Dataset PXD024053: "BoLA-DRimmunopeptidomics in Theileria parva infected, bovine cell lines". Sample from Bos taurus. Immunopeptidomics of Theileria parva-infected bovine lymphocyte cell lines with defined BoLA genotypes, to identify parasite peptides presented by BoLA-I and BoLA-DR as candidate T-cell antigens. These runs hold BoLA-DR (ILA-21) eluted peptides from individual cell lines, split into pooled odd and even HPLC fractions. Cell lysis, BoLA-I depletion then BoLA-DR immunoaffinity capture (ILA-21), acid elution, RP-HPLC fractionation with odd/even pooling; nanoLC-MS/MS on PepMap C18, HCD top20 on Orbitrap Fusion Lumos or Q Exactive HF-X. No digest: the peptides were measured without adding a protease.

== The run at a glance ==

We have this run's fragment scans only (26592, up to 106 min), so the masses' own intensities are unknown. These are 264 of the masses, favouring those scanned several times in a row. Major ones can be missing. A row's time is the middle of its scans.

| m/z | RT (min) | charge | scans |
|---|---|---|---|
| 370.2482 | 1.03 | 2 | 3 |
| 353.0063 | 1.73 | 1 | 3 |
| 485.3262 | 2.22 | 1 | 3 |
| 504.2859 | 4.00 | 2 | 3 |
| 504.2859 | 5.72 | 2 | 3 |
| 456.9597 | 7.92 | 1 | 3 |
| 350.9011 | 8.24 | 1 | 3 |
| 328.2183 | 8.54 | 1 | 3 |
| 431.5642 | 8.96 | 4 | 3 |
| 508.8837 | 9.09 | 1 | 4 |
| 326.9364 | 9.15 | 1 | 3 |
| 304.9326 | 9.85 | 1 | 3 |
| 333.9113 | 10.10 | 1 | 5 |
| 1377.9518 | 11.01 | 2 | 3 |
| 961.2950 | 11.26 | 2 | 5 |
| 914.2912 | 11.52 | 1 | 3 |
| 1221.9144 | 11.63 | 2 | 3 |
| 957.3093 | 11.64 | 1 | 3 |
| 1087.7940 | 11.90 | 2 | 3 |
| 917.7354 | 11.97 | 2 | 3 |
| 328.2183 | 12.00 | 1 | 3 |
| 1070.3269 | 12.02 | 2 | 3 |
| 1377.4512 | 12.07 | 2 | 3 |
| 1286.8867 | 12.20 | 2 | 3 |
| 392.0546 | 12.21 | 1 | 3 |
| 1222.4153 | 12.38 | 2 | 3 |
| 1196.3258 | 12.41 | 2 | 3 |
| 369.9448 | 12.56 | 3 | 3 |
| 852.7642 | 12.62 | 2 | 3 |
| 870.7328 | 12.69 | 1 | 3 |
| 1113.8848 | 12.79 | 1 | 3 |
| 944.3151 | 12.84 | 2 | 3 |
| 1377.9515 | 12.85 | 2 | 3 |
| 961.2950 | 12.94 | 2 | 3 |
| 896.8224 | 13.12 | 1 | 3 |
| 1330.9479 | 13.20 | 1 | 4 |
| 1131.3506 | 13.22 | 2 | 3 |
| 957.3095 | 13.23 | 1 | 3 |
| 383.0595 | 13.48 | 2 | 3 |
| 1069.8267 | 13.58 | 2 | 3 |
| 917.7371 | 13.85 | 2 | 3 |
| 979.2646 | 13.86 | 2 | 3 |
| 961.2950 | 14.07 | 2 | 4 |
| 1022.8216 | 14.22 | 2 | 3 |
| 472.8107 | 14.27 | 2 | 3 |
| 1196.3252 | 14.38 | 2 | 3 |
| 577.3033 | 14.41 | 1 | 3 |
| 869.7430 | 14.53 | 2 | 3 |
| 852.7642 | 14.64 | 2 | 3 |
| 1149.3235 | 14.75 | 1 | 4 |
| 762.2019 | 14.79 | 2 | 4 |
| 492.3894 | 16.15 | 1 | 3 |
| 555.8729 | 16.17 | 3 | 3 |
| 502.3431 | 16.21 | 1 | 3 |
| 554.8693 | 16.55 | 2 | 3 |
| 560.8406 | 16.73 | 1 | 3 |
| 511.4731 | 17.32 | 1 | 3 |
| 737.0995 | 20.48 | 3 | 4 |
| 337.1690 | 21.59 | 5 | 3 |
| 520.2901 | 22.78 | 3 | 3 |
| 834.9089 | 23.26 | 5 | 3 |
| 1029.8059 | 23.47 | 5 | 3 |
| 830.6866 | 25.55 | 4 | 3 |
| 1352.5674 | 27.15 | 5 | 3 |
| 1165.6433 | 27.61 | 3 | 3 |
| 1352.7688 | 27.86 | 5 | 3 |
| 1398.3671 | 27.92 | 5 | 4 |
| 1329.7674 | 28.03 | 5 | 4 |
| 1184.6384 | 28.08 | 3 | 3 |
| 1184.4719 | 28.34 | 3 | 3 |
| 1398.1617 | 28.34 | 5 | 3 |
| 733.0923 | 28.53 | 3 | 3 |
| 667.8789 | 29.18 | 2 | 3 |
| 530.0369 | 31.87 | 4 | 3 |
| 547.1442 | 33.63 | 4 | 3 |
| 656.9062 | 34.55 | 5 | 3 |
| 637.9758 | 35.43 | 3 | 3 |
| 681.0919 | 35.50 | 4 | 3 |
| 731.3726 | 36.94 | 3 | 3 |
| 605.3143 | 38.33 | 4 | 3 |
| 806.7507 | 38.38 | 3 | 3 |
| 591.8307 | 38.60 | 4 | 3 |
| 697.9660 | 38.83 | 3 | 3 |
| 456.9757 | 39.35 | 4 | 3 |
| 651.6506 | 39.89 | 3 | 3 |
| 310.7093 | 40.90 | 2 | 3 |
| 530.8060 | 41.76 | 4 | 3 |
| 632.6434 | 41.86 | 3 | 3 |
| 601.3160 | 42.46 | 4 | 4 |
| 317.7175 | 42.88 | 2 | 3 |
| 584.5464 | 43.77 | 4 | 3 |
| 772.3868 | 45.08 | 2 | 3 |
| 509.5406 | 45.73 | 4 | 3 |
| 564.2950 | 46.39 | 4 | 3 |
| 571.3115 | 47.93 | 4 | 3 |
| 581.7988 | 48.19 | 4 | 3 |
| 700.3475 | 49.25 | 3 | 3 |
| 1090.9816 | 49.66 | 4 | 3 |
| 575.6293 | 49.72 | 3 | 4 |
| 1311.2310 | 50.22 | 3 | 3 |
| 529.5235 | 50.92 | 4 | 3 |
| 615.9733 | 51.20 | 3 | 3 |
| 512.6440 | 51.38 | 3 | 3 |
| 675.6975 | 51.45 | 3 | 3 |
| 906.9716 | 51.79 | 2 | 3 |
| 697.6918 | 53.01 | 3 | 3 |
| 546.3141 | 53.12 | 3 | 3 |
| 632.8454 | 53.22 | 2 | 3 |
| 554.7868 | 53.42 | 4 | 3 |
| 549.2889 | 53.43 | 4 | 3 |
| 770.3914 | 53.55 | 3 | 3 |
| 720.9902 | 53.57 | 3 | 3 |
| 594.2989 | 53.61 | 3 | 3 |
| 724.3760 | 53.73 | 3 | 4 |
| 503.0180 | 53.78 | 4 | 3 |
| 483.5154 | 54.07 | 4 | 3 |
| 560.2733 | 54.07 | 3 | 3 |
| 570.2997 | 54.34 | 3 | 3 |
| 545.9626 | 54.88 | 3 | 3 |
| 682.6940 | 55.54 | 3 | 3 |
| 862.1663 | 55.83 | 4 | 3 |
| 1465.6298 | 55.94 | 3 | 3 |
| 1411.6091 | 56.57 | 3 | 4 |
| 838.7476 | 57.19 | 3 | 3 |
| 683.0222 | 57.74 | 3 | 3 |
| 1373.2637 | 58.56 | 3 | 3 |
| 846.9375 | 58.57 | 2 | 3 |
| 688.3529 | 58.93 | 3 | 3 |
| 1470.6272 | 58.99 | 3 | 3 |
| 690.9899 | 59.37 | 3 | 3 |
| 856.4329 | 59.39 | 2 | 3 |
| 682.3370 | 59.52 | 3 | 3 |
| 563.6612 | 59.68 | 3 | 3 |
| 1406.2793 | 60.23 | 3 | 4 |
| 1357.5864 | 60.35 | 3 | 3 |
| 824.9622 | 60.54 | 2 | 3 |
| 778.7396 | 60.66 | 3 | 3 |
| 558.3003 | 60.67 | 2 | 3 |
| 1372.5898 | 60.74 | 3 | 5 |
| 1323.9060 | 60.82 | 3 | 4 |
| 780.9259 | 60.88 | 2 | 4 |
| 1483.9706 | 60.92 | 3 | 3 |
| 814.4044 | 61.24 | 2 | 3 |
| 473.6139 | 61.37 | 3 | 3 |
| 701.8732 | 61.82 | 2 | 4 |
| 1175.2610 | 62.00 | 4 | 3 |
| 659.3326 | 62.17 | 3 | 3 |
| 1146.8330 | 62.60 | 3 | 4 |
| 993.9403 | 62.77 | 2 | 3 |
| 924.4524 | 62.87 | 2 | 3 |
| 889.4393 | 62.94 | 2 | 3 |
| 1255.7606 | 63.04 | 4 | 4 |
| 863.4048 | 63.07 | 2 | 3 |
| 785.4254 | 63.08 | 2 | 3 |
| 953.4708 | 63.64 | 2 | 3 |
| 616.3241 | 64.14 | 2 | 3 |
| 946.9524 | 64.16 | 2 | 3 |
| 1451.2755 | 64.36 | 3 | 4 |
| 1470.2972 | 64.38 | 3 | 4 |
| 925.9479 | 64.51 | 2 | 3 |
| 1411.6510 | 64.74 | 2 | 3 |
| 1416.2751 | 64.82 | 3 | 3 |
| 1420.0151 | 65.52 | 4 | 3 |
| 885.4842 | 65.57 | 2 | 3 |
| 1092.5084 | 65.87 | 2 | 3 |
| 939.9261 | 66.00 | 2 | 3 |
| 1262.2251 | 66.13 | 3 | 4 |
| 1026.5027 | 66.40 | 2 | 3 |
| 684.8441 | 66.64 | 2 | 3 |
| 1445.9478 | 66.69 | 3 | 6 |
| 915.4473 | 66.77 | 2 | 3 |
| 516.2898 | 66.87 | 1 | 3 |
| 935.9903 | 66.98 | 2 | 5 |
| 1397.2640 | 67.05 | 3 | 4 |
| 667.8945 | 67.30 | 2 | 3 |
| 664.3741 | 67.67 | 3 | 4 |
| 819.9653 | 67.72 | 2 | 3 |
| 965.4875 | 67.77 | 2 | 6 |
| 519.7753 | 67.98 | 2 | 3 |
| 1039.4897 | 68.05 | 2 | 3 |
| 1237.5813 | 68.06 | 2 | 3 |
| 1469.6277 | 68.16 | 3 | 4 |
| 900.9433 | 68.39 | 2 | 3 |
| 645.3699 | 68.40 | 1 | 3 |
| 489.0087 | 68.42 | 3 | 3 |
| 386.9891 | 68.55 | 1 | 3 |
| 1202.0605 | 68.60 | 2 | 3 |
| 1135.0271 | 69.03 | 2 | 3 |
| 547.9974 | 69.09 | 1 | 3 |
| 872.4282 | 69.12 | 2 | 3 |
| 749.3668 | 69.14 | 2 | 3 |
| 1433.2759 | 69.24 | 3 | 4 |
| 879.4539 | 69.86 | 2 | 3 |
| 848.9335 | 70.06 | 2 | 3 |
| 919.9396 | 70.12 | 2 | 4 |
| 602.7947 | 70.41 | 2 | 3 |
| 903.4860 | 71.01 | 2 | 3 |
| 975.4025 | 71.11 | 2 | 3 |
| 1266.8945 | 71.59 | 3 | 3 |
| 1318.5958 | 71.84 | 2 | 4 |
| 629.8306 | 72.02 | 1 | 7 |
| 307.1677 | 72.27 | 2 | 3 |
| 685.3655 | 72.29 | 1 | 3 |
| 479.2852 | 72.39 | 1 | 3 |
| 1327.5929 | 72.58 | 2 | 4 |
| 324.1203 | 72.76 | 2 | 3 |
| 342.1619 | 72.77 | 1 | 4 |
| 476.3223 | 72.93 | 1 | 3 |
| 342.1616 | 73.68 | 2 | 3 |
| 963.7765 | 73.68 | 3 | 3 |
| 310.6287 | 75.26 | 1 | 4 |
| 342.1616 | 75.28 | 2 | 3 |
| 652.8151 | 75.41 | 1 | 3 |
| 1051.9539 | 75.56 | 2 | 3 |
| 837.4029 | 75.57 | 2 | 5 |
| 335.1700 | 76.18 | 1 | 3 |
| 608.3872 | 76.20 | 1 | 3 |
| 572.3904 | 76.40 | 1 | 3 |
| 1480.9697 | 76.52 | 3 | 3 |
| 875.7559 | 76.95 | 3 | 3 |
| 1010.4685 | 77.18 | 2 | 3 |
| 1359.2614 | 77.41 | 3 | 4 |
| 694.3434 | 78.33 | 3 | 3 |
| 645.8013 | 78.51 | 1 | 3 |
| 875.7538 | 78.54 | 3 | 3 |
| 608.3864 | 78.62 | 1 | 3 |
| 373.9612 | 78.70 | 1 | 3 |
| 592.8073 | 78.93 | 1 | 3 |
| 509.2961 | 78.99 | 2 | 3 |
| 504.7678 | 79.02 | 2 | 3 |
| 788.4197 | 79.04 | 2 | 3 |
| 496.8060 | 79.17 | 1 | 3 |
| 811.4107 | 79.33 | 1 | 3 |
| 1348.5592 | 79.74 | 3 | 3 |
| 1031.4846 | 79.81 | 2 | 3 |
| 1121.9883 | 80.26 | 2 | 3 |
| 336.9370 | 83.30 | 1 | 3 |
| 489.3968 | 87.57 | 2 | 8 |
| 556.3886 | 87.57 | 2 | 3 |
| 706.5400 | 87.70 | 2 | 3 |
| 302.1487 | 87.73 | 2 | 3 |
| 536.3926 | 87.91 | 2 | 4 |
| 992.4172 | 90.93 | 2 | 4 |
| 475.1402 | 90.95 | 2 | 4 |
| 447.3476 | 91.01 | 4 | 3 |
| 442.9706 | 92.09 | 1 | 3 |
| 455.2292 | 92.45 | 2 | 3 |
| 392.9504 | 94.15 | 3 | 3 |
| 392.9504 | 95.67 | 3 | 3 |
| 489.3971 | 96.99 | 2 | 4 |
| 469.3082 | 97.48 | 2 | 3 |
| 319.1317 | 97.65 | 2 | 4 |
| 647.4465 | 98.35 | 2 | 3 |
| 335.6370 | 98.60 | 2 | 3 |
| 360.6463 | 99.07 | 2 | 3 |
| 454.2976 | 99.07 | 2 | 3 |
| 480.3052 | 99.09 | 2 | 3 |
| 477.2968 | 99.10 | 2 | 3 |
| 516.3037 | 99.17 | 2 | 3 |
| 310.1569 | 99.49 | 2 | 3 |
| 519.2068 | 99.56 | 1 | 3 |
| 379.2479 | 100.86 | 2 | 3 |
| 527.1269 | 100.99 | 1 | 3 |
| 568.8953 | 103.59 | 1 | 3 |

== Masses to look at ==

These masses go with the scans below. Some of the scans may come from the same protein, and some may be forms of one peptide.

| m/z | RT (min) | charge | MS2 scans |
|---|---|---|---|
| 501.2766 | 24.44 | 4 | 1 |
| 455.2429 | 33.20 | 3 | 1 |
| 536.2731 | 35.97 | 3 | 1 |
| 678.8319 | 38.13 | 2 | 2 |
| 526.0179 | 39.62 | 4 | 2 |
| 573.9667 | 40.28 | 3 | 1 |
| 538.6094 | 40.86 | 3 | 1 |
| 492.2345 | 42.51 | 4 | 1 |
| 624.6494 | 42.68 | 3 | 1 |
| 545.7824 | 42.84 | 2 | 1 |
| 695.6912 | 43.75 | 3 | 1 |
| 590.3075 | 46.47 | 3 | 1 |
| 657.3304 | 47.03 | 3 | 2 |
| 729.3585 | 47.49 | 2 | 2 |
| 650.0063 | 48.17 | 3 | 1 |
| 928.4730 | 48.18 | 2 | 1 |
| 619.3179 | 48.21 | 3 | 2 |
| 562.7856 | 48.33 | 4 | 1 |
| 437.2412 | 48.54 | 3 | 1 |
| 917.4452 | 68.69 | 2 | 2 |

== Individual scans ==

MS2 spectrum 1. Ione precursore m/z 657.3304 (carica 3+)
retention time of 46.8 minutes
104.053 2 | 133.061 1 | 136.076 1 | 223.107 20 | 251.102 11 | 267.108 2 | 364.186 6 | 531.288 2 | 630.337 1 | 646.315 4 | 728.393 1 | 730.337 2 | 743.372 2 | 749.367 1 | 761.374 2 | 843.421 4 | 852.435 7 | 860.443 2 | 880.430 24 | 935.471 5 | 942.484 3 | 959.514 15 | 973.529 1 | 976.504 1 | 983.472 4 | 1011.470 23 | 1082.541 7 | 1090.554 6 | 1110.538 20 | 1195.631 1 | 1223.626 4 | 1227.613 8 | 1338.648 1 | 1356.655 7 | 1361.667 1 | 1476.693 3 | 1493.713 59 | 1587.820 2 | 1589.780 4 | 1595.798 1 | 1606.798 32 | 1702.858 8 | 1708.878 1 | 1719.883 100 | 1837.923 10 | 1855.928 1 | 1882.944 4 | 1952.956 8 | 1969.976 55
What it could be: {"SYLIHEHMVITDRIEN": "very high"}
Source protein: Integral membrane protein 2B (ITM2B, Q3T0P7)
Annotation:
  104.053 M immonium
  133.061 y1
  136.076 Y immonium
  223.107 a2
  251.102 b2
  267.108 int. HE
  364.186 b3
  531.288 y4
  646.315 y5
  730.337 y6-NH3
  743.372 b6
  843.421 y7-NH3
  852.435 a7
  860.443 y7
  880.430 b7
  942.484 y8-NH3
  959.514 y8
  983.472 a8
  1011.470 b8
  1082.541 a9
  1090.554 y9
  1110.538 b9
  1195.631 a10
  1223.626 b10
  1227.613 y10
  1338.648 y11-H2O
  1356.655 y11
  1476.693 y12-NH3
  1493.713 y12
  1589.780 y13-NH3
  1595.798 b13
  1606.798 y13
  1702.858 y14-NH3
  1708.878 b14
  1719.883 y14
  1837.923 b15
  1882.944 y15
  1969.976 precursor

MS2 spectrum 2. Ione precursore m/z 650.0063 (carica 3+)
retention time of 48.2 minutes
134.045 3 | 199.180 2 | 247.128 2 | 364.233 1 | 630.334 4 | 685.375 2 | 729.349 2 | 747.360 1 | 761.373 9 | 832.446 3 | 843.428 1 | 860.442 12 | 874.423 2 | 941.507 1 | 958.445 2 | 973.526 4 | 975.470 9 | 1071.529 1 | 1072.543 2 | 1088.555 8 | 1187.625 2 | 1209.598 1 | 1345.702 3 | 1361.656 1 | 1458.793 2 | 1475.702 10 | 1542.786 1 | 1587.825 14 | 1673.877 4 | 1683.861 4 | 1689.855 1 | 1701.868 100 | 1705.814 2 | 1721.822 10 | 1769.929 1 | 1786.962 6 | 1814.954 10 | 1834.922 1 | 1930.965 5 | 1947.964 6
What it could be: {"LIHEHMVITDRIENID": "very high"}
Source protein: Integral membrane protein 2B (ITM2B, Q3T0P7)
Annotation:
  134.045 y1
  199.180 a2
  247.128 y2
  364.233 b3
  630.334 b5
  761.373 b6
  832.446 a7
  860.442 b7
  874.423 y7
  958.445 y8-NH3
  973.526 b8
  975.470 y8
  1071.529 y9-NH3
  1088.555 y9
  1187.625 y10
  1345.702 b11
  1458.793 b12
  1587.825 b13
  1673.877 a14
  1683.861 b14-H2O
  1701.868 b14
  1721.822 y14
  1786.962 a15
  1814.954 b15
  1834.922 y15

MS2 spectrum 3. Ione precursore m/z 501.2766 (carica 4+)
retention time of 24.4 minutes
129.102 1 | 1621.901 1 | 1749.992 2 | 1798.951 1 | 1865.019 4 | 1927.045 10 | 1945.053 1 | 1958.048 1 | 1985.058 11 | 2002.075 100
What it could be: {"HDKETYKLQRRETIKG": "high"}
Source protein: Integral membrane protein 2B (ITM2B, Q3T0P7)
Annotation:
  1621.901 y13
  1749.992 y14
  1798.951 b14
  1865.019 y15
  1927.045 b15
  2002.075 precursor

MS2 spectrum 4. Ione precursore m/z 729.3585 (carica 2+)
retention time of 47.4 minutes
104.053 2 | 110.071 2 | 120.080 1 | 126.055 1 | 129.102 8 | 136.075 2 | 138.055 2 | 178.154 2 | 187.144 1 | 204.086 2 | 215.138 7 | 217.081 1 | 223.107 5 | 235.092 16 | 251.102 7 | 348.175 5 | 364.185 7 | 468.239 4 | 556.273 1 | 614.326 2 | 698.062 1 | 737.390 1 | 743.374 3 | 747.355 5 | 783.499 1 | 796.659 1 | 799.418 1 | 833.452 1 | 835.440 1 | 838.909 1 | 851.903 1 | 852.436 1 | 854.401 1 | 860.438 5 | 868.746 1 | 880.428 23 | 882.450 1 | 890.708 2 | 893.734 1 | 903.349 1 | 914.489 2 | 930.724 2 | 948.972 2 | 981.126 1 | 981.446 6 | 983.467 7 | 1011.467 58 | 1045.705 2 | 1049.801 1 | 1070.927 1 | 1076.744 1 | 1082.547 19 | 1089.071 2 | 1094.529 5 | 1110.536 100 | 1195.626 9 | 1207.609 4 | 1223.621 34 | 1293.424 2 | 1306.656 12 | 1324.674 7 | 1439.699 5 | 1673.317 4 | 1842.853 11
Compared with scan 1, this peptide measures about 512.27 Da lighter. The peaks in common include that scan's b2, b3, b6, b7, b8, b9 and b10. Moved by the same mass: scan 1's y7 to 348.175 (y3 here), y12 to 981.446 (y8 here), y13 to 1094.529 (y9 here), y14 to 1207.609 (y10 here).
What it could be: {"SYLIHEHMVITD": "very high"}
Source protein: Integral membrane protein 2B (ITM2B, Q3T0P7)
Annotation:
  104.053 M immonium
  110.071 H immonium
  136.075 Y immonium
  187.144 int. IT-CO
  215.138 int. IT
  217.081 y2-H2O
  223.107 a2
  235.092 y2
  251.102 b2
  348.175 y3
  364.185 b3
  614.326 b5
  743.374 b6
  852.436 a7
  880.428 b7
  981.446 y8
  983.467 a8
  1011.467 b8
  1082.547 a9
  1094.529 y9
  1110.536 b9
  1195.626 a10
  1207.609 y10
  1223.621 b10
  1306.656 b11-H2O
  1324.674 b11

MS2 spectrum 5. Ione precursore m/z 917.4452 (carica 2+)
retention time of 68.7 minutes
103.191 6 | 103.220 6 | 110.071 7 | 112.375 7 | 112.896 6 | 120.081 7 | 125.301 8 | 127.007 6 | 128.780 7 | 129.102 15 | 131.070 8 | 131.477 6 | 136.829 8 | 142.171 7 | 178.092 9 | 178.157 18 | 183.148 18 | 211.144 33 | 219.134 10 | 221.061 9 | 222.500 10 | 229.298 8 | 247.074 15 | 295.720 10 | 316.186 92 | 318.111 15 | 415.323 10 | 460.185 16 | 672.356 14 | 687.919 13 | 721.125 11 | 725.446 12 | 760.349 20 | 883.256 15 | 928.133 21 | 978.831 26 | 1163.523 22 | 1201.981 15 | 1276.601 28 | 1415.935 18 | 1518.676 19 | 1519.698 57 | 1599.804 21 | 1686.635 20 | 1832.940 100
What it could be: {"DMAAAMKNVTELNEPLS": "high"}
Source protein: 14-3-3 protein gamma (YWHAG, P68252)
Annotation:
  219.134 y2
  247.074 b2
  316.186 y3
  318.111 b3
  460.185 b5
  672.356 y6
  1518.676 b14

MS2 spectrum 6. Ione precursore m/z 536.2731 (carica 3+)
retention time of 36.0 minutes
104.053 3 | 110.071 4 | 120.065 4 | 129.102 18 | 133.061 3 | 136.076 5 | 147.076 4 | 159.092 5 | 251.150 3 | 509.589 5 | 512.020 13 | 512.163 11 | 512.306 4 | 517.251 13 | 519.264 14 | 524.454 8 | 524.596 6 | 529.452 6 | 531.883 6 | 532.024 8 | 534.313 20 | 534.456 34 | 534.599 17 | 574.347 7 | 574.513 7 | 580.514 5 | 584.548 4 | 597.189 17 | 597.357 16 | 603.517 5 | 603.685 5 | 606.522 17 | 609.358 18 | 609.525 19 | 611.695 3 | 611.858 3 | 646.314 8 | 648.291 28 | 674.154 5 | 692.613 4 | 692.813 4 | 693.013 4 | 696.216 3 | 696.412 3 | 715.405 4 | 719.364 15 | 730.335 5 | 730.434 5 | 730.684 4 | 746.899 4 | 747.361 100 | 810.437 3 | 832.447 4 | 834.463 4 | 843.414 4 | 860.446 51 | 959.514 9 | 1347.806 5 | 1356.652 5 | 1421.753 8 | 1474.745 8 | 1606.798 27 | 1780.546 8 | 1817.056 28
Against scan 1, the neutral mass is about 363.17 Da lighter. The peaks in common include scan 1's y1, y5, y8 and y11. Moved by the same mass: scan 1's b7 to 517.251 (b4 here), b8 to 648.291 (b5 here), b9 to 747.361 (b6 here), b10 to 860.446 (b7 here), b15 to 1474.745 (b12 here).
What it could be: {"IHEHMVITDRIEN": "very high"}
Source protein: Integral membrane protein 2B (ITM2B, Q3T0P7)
Annotation:
  104.053 M immonium
  110.071 H immonium
  133.061 y1
  251.150 b2
  517.251 b4
  646.314 y5
  648.291 b5
  719.364 a6
  730.335 y6-NH3
  747.361 b6
  832.447 a7
  843.414 y7-NH3
  860.446 b7
  959.514 y8
  1356.652 y11
  1474.745 b12
  1606.798 precursor

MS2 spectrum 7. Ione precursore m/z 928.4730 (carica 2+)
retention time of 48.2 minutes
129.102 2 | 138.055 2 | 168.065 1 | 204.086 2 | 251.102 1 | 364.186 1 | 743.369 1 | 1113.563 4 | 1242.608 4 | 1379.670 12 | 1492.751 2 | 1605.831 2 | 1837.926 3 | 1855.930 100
Against scan 1, the neutral mass is about 114.04 Da lighter. Recurring here: that scan's b2, b3 and b6. Moved by the same mass: that scan's y10 to 1113.563 (y9 here), y11 to 1242.608 (y10 here), y12 to 1379.670 (y11 here), y13 to 1492.751 (y12 here), y14 to 1605.831 (y13 here).
What it could be: {"SYLIHEHMVITDRIE": "high"}
Source protein: Integral membrane protein 2B (ITM2B, Q3T0P7)
Annotation:
  251.102 b2
  364.186 b3
  743.369 b6
  1113.563 y9
  1242.608 y10
  1379.670 y11
  1492.751 y12
  1605.831 y13
  1855.930 precursor

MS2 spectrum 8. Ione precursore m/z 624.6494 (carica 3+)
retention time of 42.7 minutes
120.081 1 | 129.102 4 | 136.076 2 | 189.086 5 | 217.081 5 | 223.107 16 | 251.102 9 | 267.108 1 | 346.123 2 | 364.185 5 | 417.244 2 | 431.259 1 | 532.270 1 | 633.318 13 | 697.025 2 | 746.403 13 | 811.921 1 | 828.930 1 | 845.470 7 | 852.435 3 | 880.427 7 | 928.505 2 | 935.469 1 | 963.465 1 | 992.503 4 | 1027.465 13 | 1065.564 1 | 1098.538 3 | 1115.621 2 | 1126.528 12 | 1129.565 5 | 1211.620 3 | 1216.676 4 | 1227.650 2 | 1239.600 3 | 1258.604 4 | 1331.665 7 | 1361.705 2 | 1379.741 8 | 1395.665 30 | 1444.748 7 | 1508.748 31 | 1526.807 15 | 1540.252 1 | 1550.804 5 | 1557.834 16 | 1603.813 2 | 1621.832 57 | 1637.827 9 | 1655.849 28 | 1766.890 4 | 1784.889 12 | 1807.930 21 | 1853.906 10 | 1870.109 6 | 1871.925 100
Relative to scan 7, the neutral mass is about 15.99 Da heavier. Recurring here: scan 7's b2 and b3. Shifted by that mass: scan 7's y9 to 1129.565, y10 to 1258.604, y11 to 1395.665, y12 to 1508.748, y13 to 1621.832.
What it could be: {"SYLIHEHM(ox)VITDRIE": "very high"}
Source protein: Integral membrane protein 2B (ITM2B, Q3T0P7)
Annotation:
  136.076 Y immonium
  189.086 int. TD-CO
  217.081 int. TD
  223.107 a2
  251.102 b2
  267.108 int. HE
  364.185 b3
  417.244 y3
  532.270 y4
  633.318 y5
  746.403 y6
  845.470 y7
  852.435 a7
  880.427 b7
  928.505 y8-CH4SO
  963.465 b8-CH4SO
  992.503 y8
  1027.465 b8
  1065.564 y9-CH4SO
  1098.538 a9
  1126.528 b9
  1129.565 y9
  1258.604 y10
  1331.665 y11-CH4SO
  1395.665 y11
  1444.748 y12-CH4SO
  1508.748 y12
  1557.834 y13-CH4SO
  1603.813 y13-H2O
  1621.832 y13
  1766.890 y14-H2O
  1784.889 y14
  1871.925 precursor

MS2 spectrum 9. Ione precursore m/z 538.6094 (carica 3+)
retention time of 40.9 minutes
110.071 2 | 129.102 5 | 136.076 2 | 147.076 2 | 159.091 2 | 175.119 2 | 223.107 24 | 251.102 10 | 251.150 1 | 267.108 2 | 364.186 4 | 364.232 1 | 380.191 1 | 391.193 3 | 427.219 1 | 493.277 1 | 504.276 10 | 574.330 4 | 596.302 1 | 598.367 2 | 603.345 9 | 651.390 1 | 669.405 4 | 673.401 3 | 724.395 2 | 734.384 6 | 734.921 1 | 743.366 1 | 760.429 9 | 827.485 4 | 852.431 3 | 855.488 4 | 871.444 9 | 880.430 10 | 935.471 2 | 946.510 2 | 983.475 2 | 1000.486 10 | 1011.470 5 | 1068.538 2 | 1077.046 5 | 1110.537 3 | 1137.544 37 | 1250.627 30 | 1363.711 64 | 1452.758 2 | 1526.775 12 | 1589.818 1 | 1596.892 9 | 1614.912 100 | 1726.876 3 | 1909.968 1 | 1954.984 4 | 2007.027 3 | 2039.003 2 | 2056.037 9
Against scan 4, the neutral mass is about 156.10 Da heavier. Shared peaks include that scan's b2, b3, b6, b7, b8 and b9. Moved by the same mass: scan 4's y2 to 391.193 (y3 here), y3 to 504.276 (y4 here), y8 to 1137.544 (y9 here), y9 to 1250.627 (y10 here), y10 to 1363.711 (y11 here).
What it could be: {"SYLIHEHMVITDR": "very high"}
Source protein: Integral membrane protein 2B (ITM2B, Q3T0P7)
Annotation:
  110.071 H immonium
  136.076 Y immonium
  175.119 y1
  223.107 a2
  251.102 b2
  251.150 int. IH
  267.108 int. HE
  364.186 b3
  364.232 int. LIH
  380.191 int. IHE
  391.193 y3
  427.219 y7-H2O++
  493.277 int. LIHE
  504.276 y4
  603.345 y5
  734.384 y6
  743.366 b6
  852.431 a7
  871.444 y7
  880.430 b7
  983.475 a8
  1000.486 y8
  1011.470 b8
  1110.537 b9
  1137.544 y9
  1250.627 y10
  1363.711 y11
  1526.775 y12
Likely interfering peptide: ERALKAWSVARLSQ, 3+, precursor 538.98. Ions: y1 147.076, y5 574.330, b5 598.367, b6 669.405, y6 673.401, y7 760.429, b7 855.488, y8 946.510

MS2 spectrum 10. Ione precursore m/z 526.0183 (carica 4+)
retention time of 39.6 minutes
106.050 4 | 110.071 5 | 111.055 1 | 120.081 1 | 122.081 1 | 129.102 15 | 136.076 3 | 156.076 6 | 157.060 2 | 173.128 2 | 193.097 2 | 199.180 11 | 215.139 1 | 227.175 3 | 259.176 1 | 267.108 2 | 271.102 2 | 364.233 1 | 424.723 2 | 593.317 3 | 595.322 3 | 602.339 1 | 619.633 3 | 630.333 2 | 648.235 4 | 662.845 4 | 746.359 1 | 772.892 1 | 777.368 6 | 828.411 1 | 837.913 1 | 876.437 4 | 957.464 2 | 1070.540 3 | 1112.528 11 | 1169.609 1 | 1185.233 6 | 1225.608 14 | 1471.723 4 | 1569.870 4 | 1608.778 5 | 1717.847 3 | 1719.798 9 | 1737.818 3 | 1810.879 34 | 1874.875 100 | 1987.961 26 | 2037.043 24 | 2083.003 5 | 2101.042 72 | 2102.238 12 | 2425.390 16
Compared with scan 2, the neutral mass is about 153.05 Da heavier. The peaks in common include scan 2's b3 and b5. Moved by the same mass: that scan's y14 to 1874.875 (y15 here), y15 to 1987.961 (y16 here).
What it could be: {"LIHEHM(ox)VITDRIENIDH": "very high"}
Source protein: Integral membrane protein 2B (ITM2B, Q3T0P7)
Annotation:
  110.071 H immonium
  156.076 y1
  199.180 a2
  215.139 int. IT
  227.175 b2
  267.108 int. HE
  271.102 y2
  364.233 b3
  602.339 a5
  630.333 b5
  662.845 y11++
  777.368 b6
  876.437 b7
  1112.528 y9
  1225.608 y10
  1471.723 y12
  1608.778 y13
  1719.798 y14-H2O
  1737.818 y14
  1810.879 y15-CH4SO
  1874.875 y15
  1987.961 y16
  2101.042 precursor

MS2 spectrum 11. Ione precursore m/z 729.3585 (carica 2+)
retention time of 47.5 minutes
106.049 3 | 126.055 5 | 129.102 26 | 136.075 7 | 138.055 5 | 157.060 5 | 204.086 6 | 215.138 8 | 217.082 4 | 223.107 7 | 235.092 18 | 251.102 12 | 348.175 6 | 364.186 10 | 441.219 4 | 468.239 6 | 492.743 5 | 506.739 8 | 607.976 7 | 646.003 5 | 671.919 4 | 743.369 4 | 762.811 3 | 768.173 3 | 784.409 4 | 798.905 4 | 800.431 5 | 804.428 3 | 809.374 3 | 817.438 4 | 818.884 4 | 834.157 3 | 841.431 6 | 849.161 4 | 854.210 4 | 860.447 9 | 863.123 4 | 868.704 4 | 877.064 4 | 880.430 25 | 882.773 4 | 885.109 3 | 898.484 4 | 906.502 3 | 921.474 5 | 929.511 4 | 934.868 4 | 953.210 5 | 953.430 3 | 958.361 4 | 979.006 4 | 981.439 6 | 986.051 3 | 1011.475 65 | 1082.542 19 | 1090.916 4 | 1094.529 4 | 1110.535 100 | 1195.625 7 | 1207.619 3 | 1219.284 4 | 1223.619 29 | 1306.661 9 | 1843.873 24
Same precursor as scan 4 and at about the same time. Recurring here: scan 4's b8, b9, b10, y2, y3, y8, y9 and y10.
What it could be: {"SYLIHEHMVITD": "very high"}
Source protein: Integral membrane protein 2B (ITM2B, Q3T0P7)
Annotation:
  136.075 Y immonium
  215.138 int. IT
  217.082 y2-H2O
  223.107 a2
  235.092 y2
  251.102 b2
  348.175 y3
  364.186 b3
  743.369 b6
  880.430 b7
  981.439 y8
  1011.475 b8
  1082.542 a9
  1094.529 y9
  1110.535 b9
  1195.625 a10
  1207.619 y10
  1223.619 b10
  1306.661 b11-H2O

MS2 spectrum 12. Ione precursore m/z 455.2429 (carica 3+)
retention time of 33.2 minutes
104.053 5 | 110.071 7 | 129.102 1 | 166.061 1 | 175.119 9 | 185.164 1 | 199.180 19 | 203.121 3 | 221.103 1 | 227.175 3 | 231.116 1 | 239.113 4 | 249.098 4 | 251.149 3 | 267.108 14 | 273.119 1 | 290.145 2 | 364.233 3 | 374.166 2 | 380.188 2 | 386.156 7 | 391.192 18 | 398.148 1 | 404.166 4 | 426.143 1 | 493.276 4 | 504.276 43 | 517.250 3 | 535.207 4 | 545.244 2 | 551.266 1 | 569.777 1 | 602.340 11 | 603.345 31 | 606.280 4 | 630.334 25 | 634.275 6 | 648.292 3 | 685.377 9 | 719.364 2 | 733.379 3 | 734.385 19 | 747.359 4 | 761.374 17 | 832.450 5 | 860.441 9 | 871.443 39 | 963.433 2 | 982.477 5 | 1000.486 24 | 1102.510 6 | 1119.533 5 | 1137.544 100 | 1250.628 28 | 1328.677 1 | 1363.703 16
Against scan 9, this peptide measures about 250.10 Da lighter. Recurring here: that scan's y3, y4, y5, y6, y7, y8, y9 and y10. Shifted by that mass: scan 9's b6 to 493.276 (b4 here), b7 to 630.334 (b5 here), b8 to 761.374 (b6 here), b9 to 860.441 (b7 here).
What it could be: {"LIHEHMVITDR": "very high"}
Source protein: Integral membrane protein 2B (ITM2B, Q3T0P7)
Annotation:
  104.053 M immonium
  110.071 H immonium
  175.119 y1
  199.180 a2
  203.121 int. MV-CO
  227.175 b2
  231.116 int. MV
  239.113 int. HE-CO
  249.098 int. HE-H2O
  251.149 int. IH
  267.108 int. HE
  273.119 y2-NH3
  290.145 y2
  364.233 b3
  374.166 y3-NH3
  386.156 int. HEH-H2O
  391.192 y3
  398.148 int. EHM
  404.166 int. HEH
  493.276 b4
  504.276 y4
  517.250 int. IHEH
  535.207 int. HEHM
  602.340 a5
  603.345 y5
  630.334 b5
  733.379 a6
  734.385 y6
  761.374 b6
  832.450 a7
  860.441 b7
  871.443 y7
  982.477 y8-H2O
  1000.486 y8
  1119.533 y9-H2O
  1137.544 y9
  1250.628 y10
  1363.703 precursor

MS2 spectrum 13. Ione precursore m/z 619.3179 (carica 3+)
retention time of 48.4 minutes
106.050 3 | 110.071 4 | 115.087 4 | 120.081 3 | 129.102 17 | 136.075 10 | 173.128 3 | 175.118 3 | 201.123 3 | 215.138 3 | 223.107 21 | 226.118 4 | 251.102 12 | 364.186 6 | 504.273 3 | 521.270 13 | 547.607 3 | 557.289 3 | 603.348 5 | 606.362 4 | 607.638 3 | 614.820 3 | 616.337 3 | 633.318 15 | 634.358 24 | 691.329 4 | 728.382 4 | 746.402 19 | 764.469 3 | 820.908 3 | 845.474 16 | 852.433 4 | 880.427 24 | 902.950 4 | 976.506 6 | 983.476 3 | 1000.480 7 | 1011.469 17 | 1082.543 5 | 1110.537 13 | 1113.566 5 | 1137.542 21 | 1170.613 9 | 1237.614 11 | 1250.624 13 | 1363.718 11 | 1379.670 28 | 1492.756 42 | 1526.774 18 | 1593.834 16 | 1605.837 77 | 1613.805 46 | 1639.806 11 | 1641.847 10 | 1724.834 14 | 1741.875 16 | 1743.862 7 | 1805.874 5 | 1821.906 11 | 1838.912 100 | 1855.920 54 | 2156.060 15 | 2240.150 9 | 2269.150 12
The same neutral mass as scan 7, at another charge and at about the same time. Recurring here: scan 7's b2, b3, y9, y11, y12 and y13.
What it could be: {"SYLIHEHMVITDRIE": "very high"}
Source protein: Integral membrane protein 2B (ITM2B, Q3T0P7)
Annotation:
  110.071 H immonium
  136.075 Y immonium
  223.107 a2
  251.102 b2
  364.186 b3
  557.289 y9++
  633.318 y5
  746.402 y6
  845.474 y7
  852.433 a7
  880.427 b7
  976.506 y8
  983.476 a8
  1011.469 b8
  1082.543 a9
  1110.537 b9
  1113.566 y9
  1379.670 y11
  1492.756 y12
  1605.837 y13
  1855.920 precursor

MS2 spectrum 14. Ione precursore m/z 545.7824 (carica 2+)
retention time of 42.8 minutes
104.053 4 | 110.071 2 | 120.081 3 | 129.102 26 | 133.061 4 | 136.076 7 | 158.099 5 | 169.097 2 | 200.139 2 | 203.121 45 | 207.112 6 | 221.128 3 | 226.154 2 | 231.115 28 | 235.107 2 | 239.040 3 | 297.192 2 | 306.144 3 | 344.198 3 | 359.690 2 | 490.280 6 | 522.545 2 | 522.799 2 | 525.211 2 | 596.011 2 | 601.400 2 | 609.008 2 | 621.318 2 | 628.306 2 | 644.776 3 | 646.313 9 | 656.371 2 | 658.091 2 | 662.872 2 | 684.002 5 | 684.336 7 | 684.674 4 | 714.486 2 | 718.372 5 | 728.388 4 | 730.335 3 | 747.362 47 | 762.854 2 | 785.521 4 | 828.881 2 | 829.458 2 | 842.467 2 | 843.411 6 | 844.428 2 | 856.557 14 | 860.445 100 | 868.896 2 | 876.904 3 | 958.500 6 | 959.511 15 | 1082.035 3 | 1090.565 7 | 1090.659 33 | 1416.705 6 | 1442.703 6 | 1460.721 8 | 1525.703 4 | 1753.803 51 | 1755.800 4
Against scan 6, this peptide measures about 516.25 Da lighter. Recurring here: scan 6's y1, y5 and y8. Moved by the same mass: that scan's b6 to 231.115 (b2 here), b7 to 344.198 (b3 here), b12 to 958.500 (b8 here).
What it could be: {"MVITDRIEN": "high"}
Source protein: Integral membrane protein 2B (ITM2B, Q3T0P7)
Annotation:
  104.053 M immonium
  133.061 y1
  203.121 a2
  231.115 b2
  344.198 b3
  628.306 y5-H2O
  646.313 y5
  730.335 y6-NH3
  747.362 y6
  829.458 b7
  843.411 y7-NH3
  860.445 y7
  958.500 b8
  959.511 y8

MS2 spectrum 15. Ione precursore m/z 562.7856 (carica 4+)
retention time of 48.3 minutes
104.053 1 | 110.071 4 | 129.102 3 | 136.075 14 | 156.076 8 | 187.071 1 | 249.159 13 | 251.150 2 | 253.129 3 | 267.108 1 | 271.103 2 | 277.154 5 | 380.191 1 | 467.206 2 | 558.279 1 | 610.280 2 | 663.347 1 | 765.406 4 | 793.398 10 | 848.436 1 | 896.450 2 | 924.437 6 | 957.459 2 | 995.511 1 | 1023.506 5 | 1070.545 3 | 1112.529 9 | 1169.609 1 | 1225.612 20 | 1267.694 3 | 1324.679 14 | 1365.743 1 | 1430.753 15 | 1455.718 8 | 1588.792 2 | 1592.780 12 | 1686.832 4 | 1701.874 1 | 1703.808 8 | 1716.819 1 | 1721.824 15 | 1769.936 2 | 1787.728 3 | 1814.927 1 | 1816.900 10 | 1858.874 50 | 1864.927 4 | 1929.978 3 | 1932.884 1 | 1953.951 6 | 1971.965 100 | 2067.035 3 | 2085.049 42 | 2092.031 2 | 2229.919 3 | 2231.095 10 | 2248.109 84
Against scan 10, the neutral mass is about 147.07 Da heavier. The peaks in common include that scan's y1, y2, y9 and y10. Shifted by that mass: that scan's b6 to 924.437 (b7 here), b7 to 1023.506 (b8 here).
What it could be: {"YLIHEHMVITDRIENIDH": "very high"}
Source protein: Integral membrane protein 2B (ITM2B, Q3T0P7)
Annotation:
  104.053 M immonium
  110.071 H immonium
  136.075 Y immonium
  156.076 y1
  249.159 a2
  251.150 int. IH
  267.108 int. HE
  271.103 y2
  277.154 b2
  380.191 int. IHE
  558.279 precursor-H2O++++
  765.406 a6
  793.398 b6
  896.450 y7
  924.437 b7
  995.511 a8
  1023.506 b8
  1112.529 y9
  1225.612 y10
  1324.679 y11
  1455.718 y12
  1592.780 y13
  1703.808 y14-H2O
  1721.824 y14
  1858.874 y15
  1864.927 b15
  1953.951 y16-H2O
  1971.965 y16
  2067.035 y17-H2O
  2085.049 y17
  2248.109 precursor

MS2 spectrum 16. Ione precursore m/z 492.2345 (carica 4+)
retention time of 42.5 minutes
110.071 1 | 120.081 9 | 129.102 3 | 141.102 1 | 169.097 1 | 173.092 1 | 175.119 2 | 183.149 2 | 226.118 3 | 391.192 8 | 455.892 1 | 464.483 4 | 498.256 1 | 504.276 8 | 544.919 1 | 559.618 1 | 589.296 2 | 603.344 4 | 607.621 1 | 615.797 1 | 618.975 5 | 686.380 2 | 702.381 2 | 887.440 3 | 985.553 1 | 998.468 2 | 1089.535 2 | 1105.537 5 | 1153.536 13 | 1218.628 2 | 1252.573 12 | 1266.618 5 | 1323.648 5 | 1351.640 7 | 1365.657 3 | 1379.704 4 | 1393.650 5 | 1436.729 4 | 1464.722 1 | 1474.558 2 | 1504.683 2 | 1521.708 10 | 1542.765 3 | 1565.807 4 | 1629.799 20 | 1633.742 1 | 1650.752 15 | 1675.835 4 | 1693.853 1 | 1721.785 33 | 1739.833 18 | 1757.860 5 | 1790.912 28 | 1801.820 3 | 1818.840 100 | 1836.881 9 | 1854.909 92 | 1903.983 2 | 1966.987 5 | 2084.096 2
What it could be: {"FPAEQYYRFHEHWR": "very high"}
Source protein: Translin (TSN, Q08DM8)
Annotation:
  110.071 H immonium
  120.081 F immonium
  175.119 y1
  498.256 y3
  615.797 y8++
  1393.650 y9
  1504.683 y10-NH3
  1521.708 y10
  1650.752 y11
  1721.785 y12
  1801.820 y13-NH3
  1818.840 y13
Likely interfering peptide: LPQSYLIHEHM(ox)VITDR, 4+, precursor 492.76. Ions: y3 391.192, y4 504.276, b5 589.296, y5 603.344, b6 702.381, y7 887.440, y9 1153.536, b10 1218.628, y10 1266.618, b11 1365.657, y11 1379.704, b12 1464.722, y12 1542.765, y13 1629.799, y14 1757.860, y15 1854.909

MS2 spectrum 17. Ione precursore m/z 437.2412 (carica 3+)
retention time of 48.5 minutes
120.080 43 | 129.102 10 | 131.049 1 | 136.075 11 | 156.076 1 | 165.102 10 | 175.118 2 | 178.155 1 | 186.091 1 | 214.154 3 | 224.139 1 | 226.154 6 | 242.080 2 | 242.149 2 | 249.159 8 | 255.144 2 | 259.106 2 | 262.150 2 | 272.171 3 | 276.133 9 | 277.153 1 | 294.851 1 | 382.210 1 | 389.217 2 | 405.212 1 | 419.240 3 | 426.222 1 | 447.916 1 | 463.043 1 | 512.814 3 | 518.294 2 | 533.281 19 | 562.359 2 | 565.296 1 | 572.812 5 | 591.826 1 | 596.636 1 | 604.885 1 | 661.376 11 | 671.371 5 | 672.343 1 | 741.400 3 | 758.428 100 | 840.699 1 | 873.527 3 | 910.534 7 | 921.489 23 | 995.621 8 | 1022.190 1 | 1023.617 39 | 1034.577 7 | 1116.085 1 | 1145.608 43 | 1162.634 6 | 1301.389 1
What it could be: {"FQLYPKNFPR": "very high"}
Source protein: MRPL41 protein (MRPL41, A5PJ71)
Annotation:
  120.080 F immonium
  136.075 Y immonium
  175.118 y1
  214.154 int. QL-CO
  226.154 int. PK
  242.149 int. QL
  249.159 int. LY-CO
  255.144 y2-NH3
  259.106 b2-NH3
  272.171 y2
  276.133 b2
  277.153 int. LY
  389.217 b3
  405.212 int. QLY
  419.240 y3
  533.281 y4
  661.376 y5
  741.400 y6-NH3
  758.428 y6
  921.489 y7
  1034.577 y8
  1145.608 y9-NH3
  1162.634 y9

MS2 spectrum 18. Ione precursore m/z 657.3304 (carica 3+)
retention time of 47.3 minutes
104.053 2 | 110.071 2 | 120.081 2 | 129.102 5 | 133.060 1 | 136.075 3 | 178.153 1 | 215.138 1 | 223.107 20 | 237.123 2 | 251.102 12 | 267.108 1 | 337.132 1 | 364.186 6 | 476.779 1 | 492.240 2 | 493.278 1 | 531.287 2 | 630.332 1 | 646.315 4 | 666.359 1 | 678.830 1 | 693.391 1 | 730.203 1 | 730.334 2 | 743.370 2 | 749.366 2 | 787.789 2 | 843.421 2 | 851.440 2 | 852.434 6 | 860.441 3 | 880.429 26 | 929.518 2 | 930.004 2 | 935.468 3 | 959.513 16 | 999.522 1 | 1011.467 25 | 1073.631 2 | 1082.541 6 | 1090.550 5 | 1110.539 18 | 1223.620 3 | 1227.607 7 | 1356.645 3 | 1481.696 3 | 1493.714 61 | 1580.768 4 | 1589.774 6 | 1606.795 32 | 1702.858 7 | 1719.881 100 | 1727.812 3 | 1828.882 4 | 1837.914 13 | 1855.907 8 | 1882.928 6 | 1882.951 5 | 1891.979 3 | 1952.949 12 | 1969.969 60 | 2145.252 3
Same precursor as scan 1. Shared peaks include scan 1's y8, y9, y10, y11, y12, y13, y14 and y15.
What it could be: {"SYLIHEHMVITDRIEN": "very high"}
Source protein: Integral membrane protein 2B (ITM2B, Q3T0P7)
Annotation:
  104.053 M immonium
  110.071 H immonium
  133.060 y1
  136.075 Y immonium
  215.138 int. IT
  223.107 a2
  251.102 b2
  267.108 int. HE
  364.186 b3
  493.278 int. LIHE
  531.287 y4
  646.315 y5
  678.830 y11++
  730.334 y6-NH3
  743.370 b6
  843.421 y7-NH3
  851.440 y14-H2O++
  852.434 a7
  860.441 y7
  880.429 b7
  959.513 y8
  1011.467 b8
  1082.541 a9
  1090.550 y9
  1110.539 b9
  1223.620 b10
  1227.607 y10
  1356.645 y11
  1493.714 y12
  1589.774 y13-NH3
  1606.795 y13
  1702.858 y14-NH3
  1719.881 y14
  1837.914 b15
  1882.951 y15
  1969.969 precursor

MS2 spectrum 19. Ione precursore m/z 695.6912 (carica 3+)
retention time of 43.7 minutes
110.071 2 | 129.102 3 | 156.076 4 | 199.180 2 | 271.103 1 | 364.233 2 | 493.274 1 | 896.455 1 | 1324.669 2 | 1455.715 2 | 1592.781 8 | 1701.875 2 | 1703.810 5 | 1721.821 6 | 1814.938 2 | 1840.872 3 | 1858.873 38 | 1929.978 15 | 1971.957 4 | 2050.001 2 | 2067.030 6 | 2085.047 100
Compared with scan 10, this peptide measures about 15.99 Da lighter. The peaks in common include scan 10's b3, y1 and y2. Shifted by that mass: that scan's y12 to 1455.715, y13 to 1592.781, y14 to 1721.821, y15 to 1858.873, y16 to 1971.957.
What it could be: {"LIHEHMVITDRIENIDH": "very high"}
Source protein: Integral membrane protein 2B (ITM2B, Q3T0P7)
Annotation:
  110.071 H immonium
  156.076 y1
  199.180 a2
  271.103 y2
  364.233 b3
  493.274 b4
  896.455 y7
  1324.669 y11
  1455.715 y12
  1592.781 y13
  1701.875 b14
  1703.810 y14-H2O
  1721.821 y14
  1814.938 b15
  1840.872 y15-H2O
  1858.873 y15
  1929.978 b16
  1971.957 y16
  2085.047 precursor

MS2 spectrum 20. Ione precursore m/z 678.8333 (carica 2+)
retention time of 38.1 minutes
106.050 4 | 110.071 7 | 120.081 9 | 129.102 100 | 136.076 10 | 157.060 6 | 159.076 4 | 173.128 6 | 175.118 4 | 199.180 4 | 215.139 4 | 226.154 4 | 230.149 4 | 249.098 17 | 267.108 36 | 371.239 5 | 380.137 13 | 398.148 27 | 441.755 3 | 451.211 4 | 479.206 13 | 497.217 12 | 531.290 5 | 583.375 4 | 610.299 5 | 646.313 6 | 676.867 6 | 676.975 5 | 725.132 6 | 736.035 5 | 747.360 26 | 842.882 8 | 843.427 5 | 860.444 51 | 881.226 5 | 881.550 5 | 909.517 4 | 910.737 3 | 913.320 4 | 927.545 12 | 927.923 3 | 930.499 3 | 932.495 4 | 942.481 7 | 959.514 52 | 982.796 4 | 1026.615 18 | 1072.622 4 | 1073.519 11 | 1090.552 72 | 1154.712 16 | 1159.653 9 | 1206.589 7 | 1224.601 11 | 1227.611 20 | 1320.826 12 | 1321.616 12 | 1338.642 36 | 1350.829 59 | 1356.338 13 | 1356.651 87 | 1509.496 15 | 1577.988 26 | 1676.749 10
Compared with scan 6, the neutral mass is about 250.15 Da lighter. The peaks in common include scan 6's y5 and y8. Moved by the same mass: scan 6's b4 to 267.108 (b2 here), b5 to 398.148 (b3 here), b6 to 497.217 (b4 here), b7 to 610.299 (b5 here), b12 to 1224.601 (b10 here).
What it could be: {"EHMVITDRIEN": "very high"}
Source protein: Integral membrane protein 2B (ITM2B, Q3T0P7)
Annotation:
  110.071 H immonium
  215.139 int. IT
  249.098 b2-H2O
  267.108 b2
  380.137 b3-H2O
  398.148 b3
  479.206 b4-H2O
  497.217 b4
  531.290 y4
  610.299 b5
  646.313 y5
  747.360 y6
  860.444 y7
  942.481 y8-NH3
  959.514 y8
  1073.519 y9-NH3
  1090.552 y9
  1206.589 b10-H2O
  1224.601 b10
  1227.611 y10
  1356.651 precursor

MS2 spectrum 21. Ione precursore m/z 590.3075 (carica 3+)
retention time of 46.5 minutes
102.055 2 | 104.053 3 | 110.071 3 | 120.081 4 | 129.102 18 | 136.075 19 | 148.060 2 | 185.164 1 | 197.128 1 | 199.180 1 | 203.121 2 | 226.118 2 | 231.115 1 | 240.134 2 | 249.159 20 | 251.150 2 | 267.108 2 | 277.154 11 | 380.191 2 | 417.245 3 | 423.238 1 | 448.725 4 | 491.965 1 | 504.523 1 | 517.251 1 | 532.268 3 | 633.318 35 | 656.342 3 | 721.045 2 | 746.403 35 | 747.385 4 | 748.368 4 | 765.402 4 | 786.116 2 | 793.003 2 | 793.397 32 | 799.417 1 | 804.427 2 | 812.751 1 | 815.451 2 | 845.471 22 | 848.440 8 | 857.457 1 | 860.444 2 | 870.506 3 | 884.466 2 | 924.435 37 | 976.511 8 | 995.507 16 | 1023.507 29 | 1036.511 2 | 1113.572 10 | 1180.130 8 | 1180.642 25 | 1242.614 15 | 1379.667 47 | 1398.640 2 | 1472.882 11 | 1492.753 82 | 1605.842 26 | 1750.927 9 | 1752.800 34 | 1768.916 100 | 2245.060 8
Against scan 7, this peptide measures about 87.03 Da lighter. Shared peaks include scan 7's y9, y10, y11, y12 and y13. Moved by the same mass: that scan's b3 to 277.154 (b2 here), b6 to 656.342 (b5 here).
What it could be: {"YLIHEHMVITDRIE": "very high"}
Source protein: Integral membrane protein 2B (ITM2B, Q3T0P7)
Annotation:
  102.055 E immonium
  104.053 M immonium
  110.071 H immonium
  136.075 Y immonium
  148.060 y1
  203.121 int. MV-CO
  231.115 int. MV
  249.159 a2
  251.150 int. IH
  267.108 int. HE
  277.154 b2
  380.191 int. IHE
  417.245 y3
  423.238 y7++
  517.251 int. IHEH
  532.268 y4
  633.318 y5
  656.342 b5
  746.403 y6
  765.402 a6
  793.397 b6
  845.471 y7
  924.435 b7
  976.511 y8
  995.507 a8
  1023.507 b8
  1113.572 y9
  1242.614 y10
  1379.667 y11
  1492.753 y12
  1605.842 y13

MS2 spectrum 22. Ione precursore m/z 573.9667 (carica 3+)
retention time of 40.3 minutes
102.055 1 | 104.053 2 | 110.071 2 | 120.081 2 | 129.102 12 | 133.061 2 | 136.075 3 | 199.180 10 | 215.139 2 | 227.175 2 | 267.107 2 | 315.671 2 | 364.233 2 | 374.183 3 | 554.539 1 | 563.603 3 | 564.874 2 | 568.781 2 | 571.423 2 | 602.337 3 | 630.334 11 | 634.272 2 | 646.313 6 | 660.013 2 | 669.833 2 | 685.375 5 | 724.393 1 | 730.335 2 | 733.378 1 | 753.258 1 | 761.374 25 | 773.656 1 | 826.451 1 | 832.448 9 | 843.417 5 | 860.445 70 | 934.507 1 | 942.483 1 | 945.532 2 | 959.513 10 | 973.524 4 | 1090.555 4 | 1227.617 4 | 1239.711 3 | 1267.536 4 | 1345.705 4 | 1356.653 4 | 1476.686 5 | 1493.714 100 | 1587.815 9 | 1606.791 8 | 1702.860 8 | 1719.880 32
Relative to scan 6, the neutral mass is about 113.08 Da heavier. Shared peaks include scan 6's y1, y5, y8 and y11. Shifted by that mass: scan 6's b2 to 364.233 (b3 here), b4 to 630.334 (b5 here), b5 to 761.374 (b6 here), b6 to 860.445 (b7 here), b7 to 973.524 (b8 here).
What it could be: {"LIHEHMVITDRIEN": "very high"}
Source protein: Integral membrane protein 2B (ITM2B, Q3T0P7)
Annotation:
  102.055 E immonium
  104.053 M immonium
  110.071 H immonium
  133.061 y1
  199.180 a2
  215.139 int. IT
  227.175 b2
  267.107 int. HE
  315.671 b5++
  364.233 b3
  374.183 y6++
  602.337 a5
  630.334 b5
  646.313 y5
  730.335 y6-NH3
  733.378 a6
  761.374 b6
  832.448 a7
  843.417 y7-NH3
  860.445 b7
  942.483 y8-NH3
  945.532 a8
  959.513 y8
  973.524 b8
  1090.555 y9
  1227.617 y10
  1345.705 b11
  1356.653 y11
  1476.686 y12-NH3
  1493.714 y12
  1587.815 b13
  1606.791 y13
  1719.880 precursor

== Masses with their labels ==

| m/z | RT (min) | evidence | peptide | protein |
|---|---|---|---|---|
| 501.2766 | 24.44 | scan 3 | HDKETYKLQRRETIKG | ITM2B |
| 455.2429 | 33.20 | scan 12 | LIHEHMVITDR | ITM2B |
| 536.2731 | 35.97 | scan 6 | IHEHMVITDRIEN | ITM2B |
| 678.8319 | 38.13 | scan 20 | EHMVITDRIEN | ITM2B |
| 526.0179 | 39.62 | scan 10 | LIHEHM(ox)VITDRIENIDH | ITM2B |
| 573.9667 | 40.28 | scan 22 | LIHEHMVITDRIEN | ITM2B |
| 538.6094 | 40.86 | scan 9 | SYLIHEHMVITDR | ITM2B |
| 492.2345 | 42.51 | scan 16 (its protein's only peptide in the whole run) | FPAEQYYRFHEHWR | TSN (rests on one peptide) |
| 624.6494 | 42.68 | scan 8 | SYLIHEHM(ox)VITDRIE | ITM2B |
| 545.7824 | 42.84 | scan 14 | MVITDRIEN | ITM2B |
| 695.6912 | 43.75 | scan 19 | LIHEHMVITDRIENIDH | ITM2B |
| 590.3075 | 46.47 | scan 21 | YLIHEHMVITDRIE | ITM2B |
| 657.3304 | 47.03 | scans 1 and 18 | SYLIHEHMVITDRIEN | ITM2B |
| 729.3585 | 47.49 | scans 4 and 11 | SYLIHEHMVITD | ITM2B |
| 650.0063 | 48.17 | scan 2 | LIHEHMVITDRIENID | ITM2B |
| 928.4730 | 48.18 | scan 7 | SYLIHEHMVITDRIE | ITM2B |
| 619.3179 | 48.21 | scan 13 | SYLIHEHMVITDRIE | ITM2B |
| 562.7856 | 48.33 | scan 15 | YLIHEHMVITDRIENIDH | ITM2B |
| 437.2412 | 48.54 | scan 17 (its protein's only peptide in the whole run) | FQLYPKNFPR | MRPL41 (rests on one peptide) |
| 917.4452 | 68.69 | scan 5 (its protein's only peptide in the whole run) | DMAAAMKNVTELNEPLS | YWHAG (rests on one peptide) |

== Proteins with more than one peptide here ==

- Scans 1, 2, 3, 4, 6, 7, 8, 9, 10, 11, 12, 13, 14, 15, 18, 19, 20, 21 and 22: 14 peptides of Integral membrane protein 2B (ITM2B, Q3T0P7). These scans cover residues 196-214 and 224-239 of its 266 residues.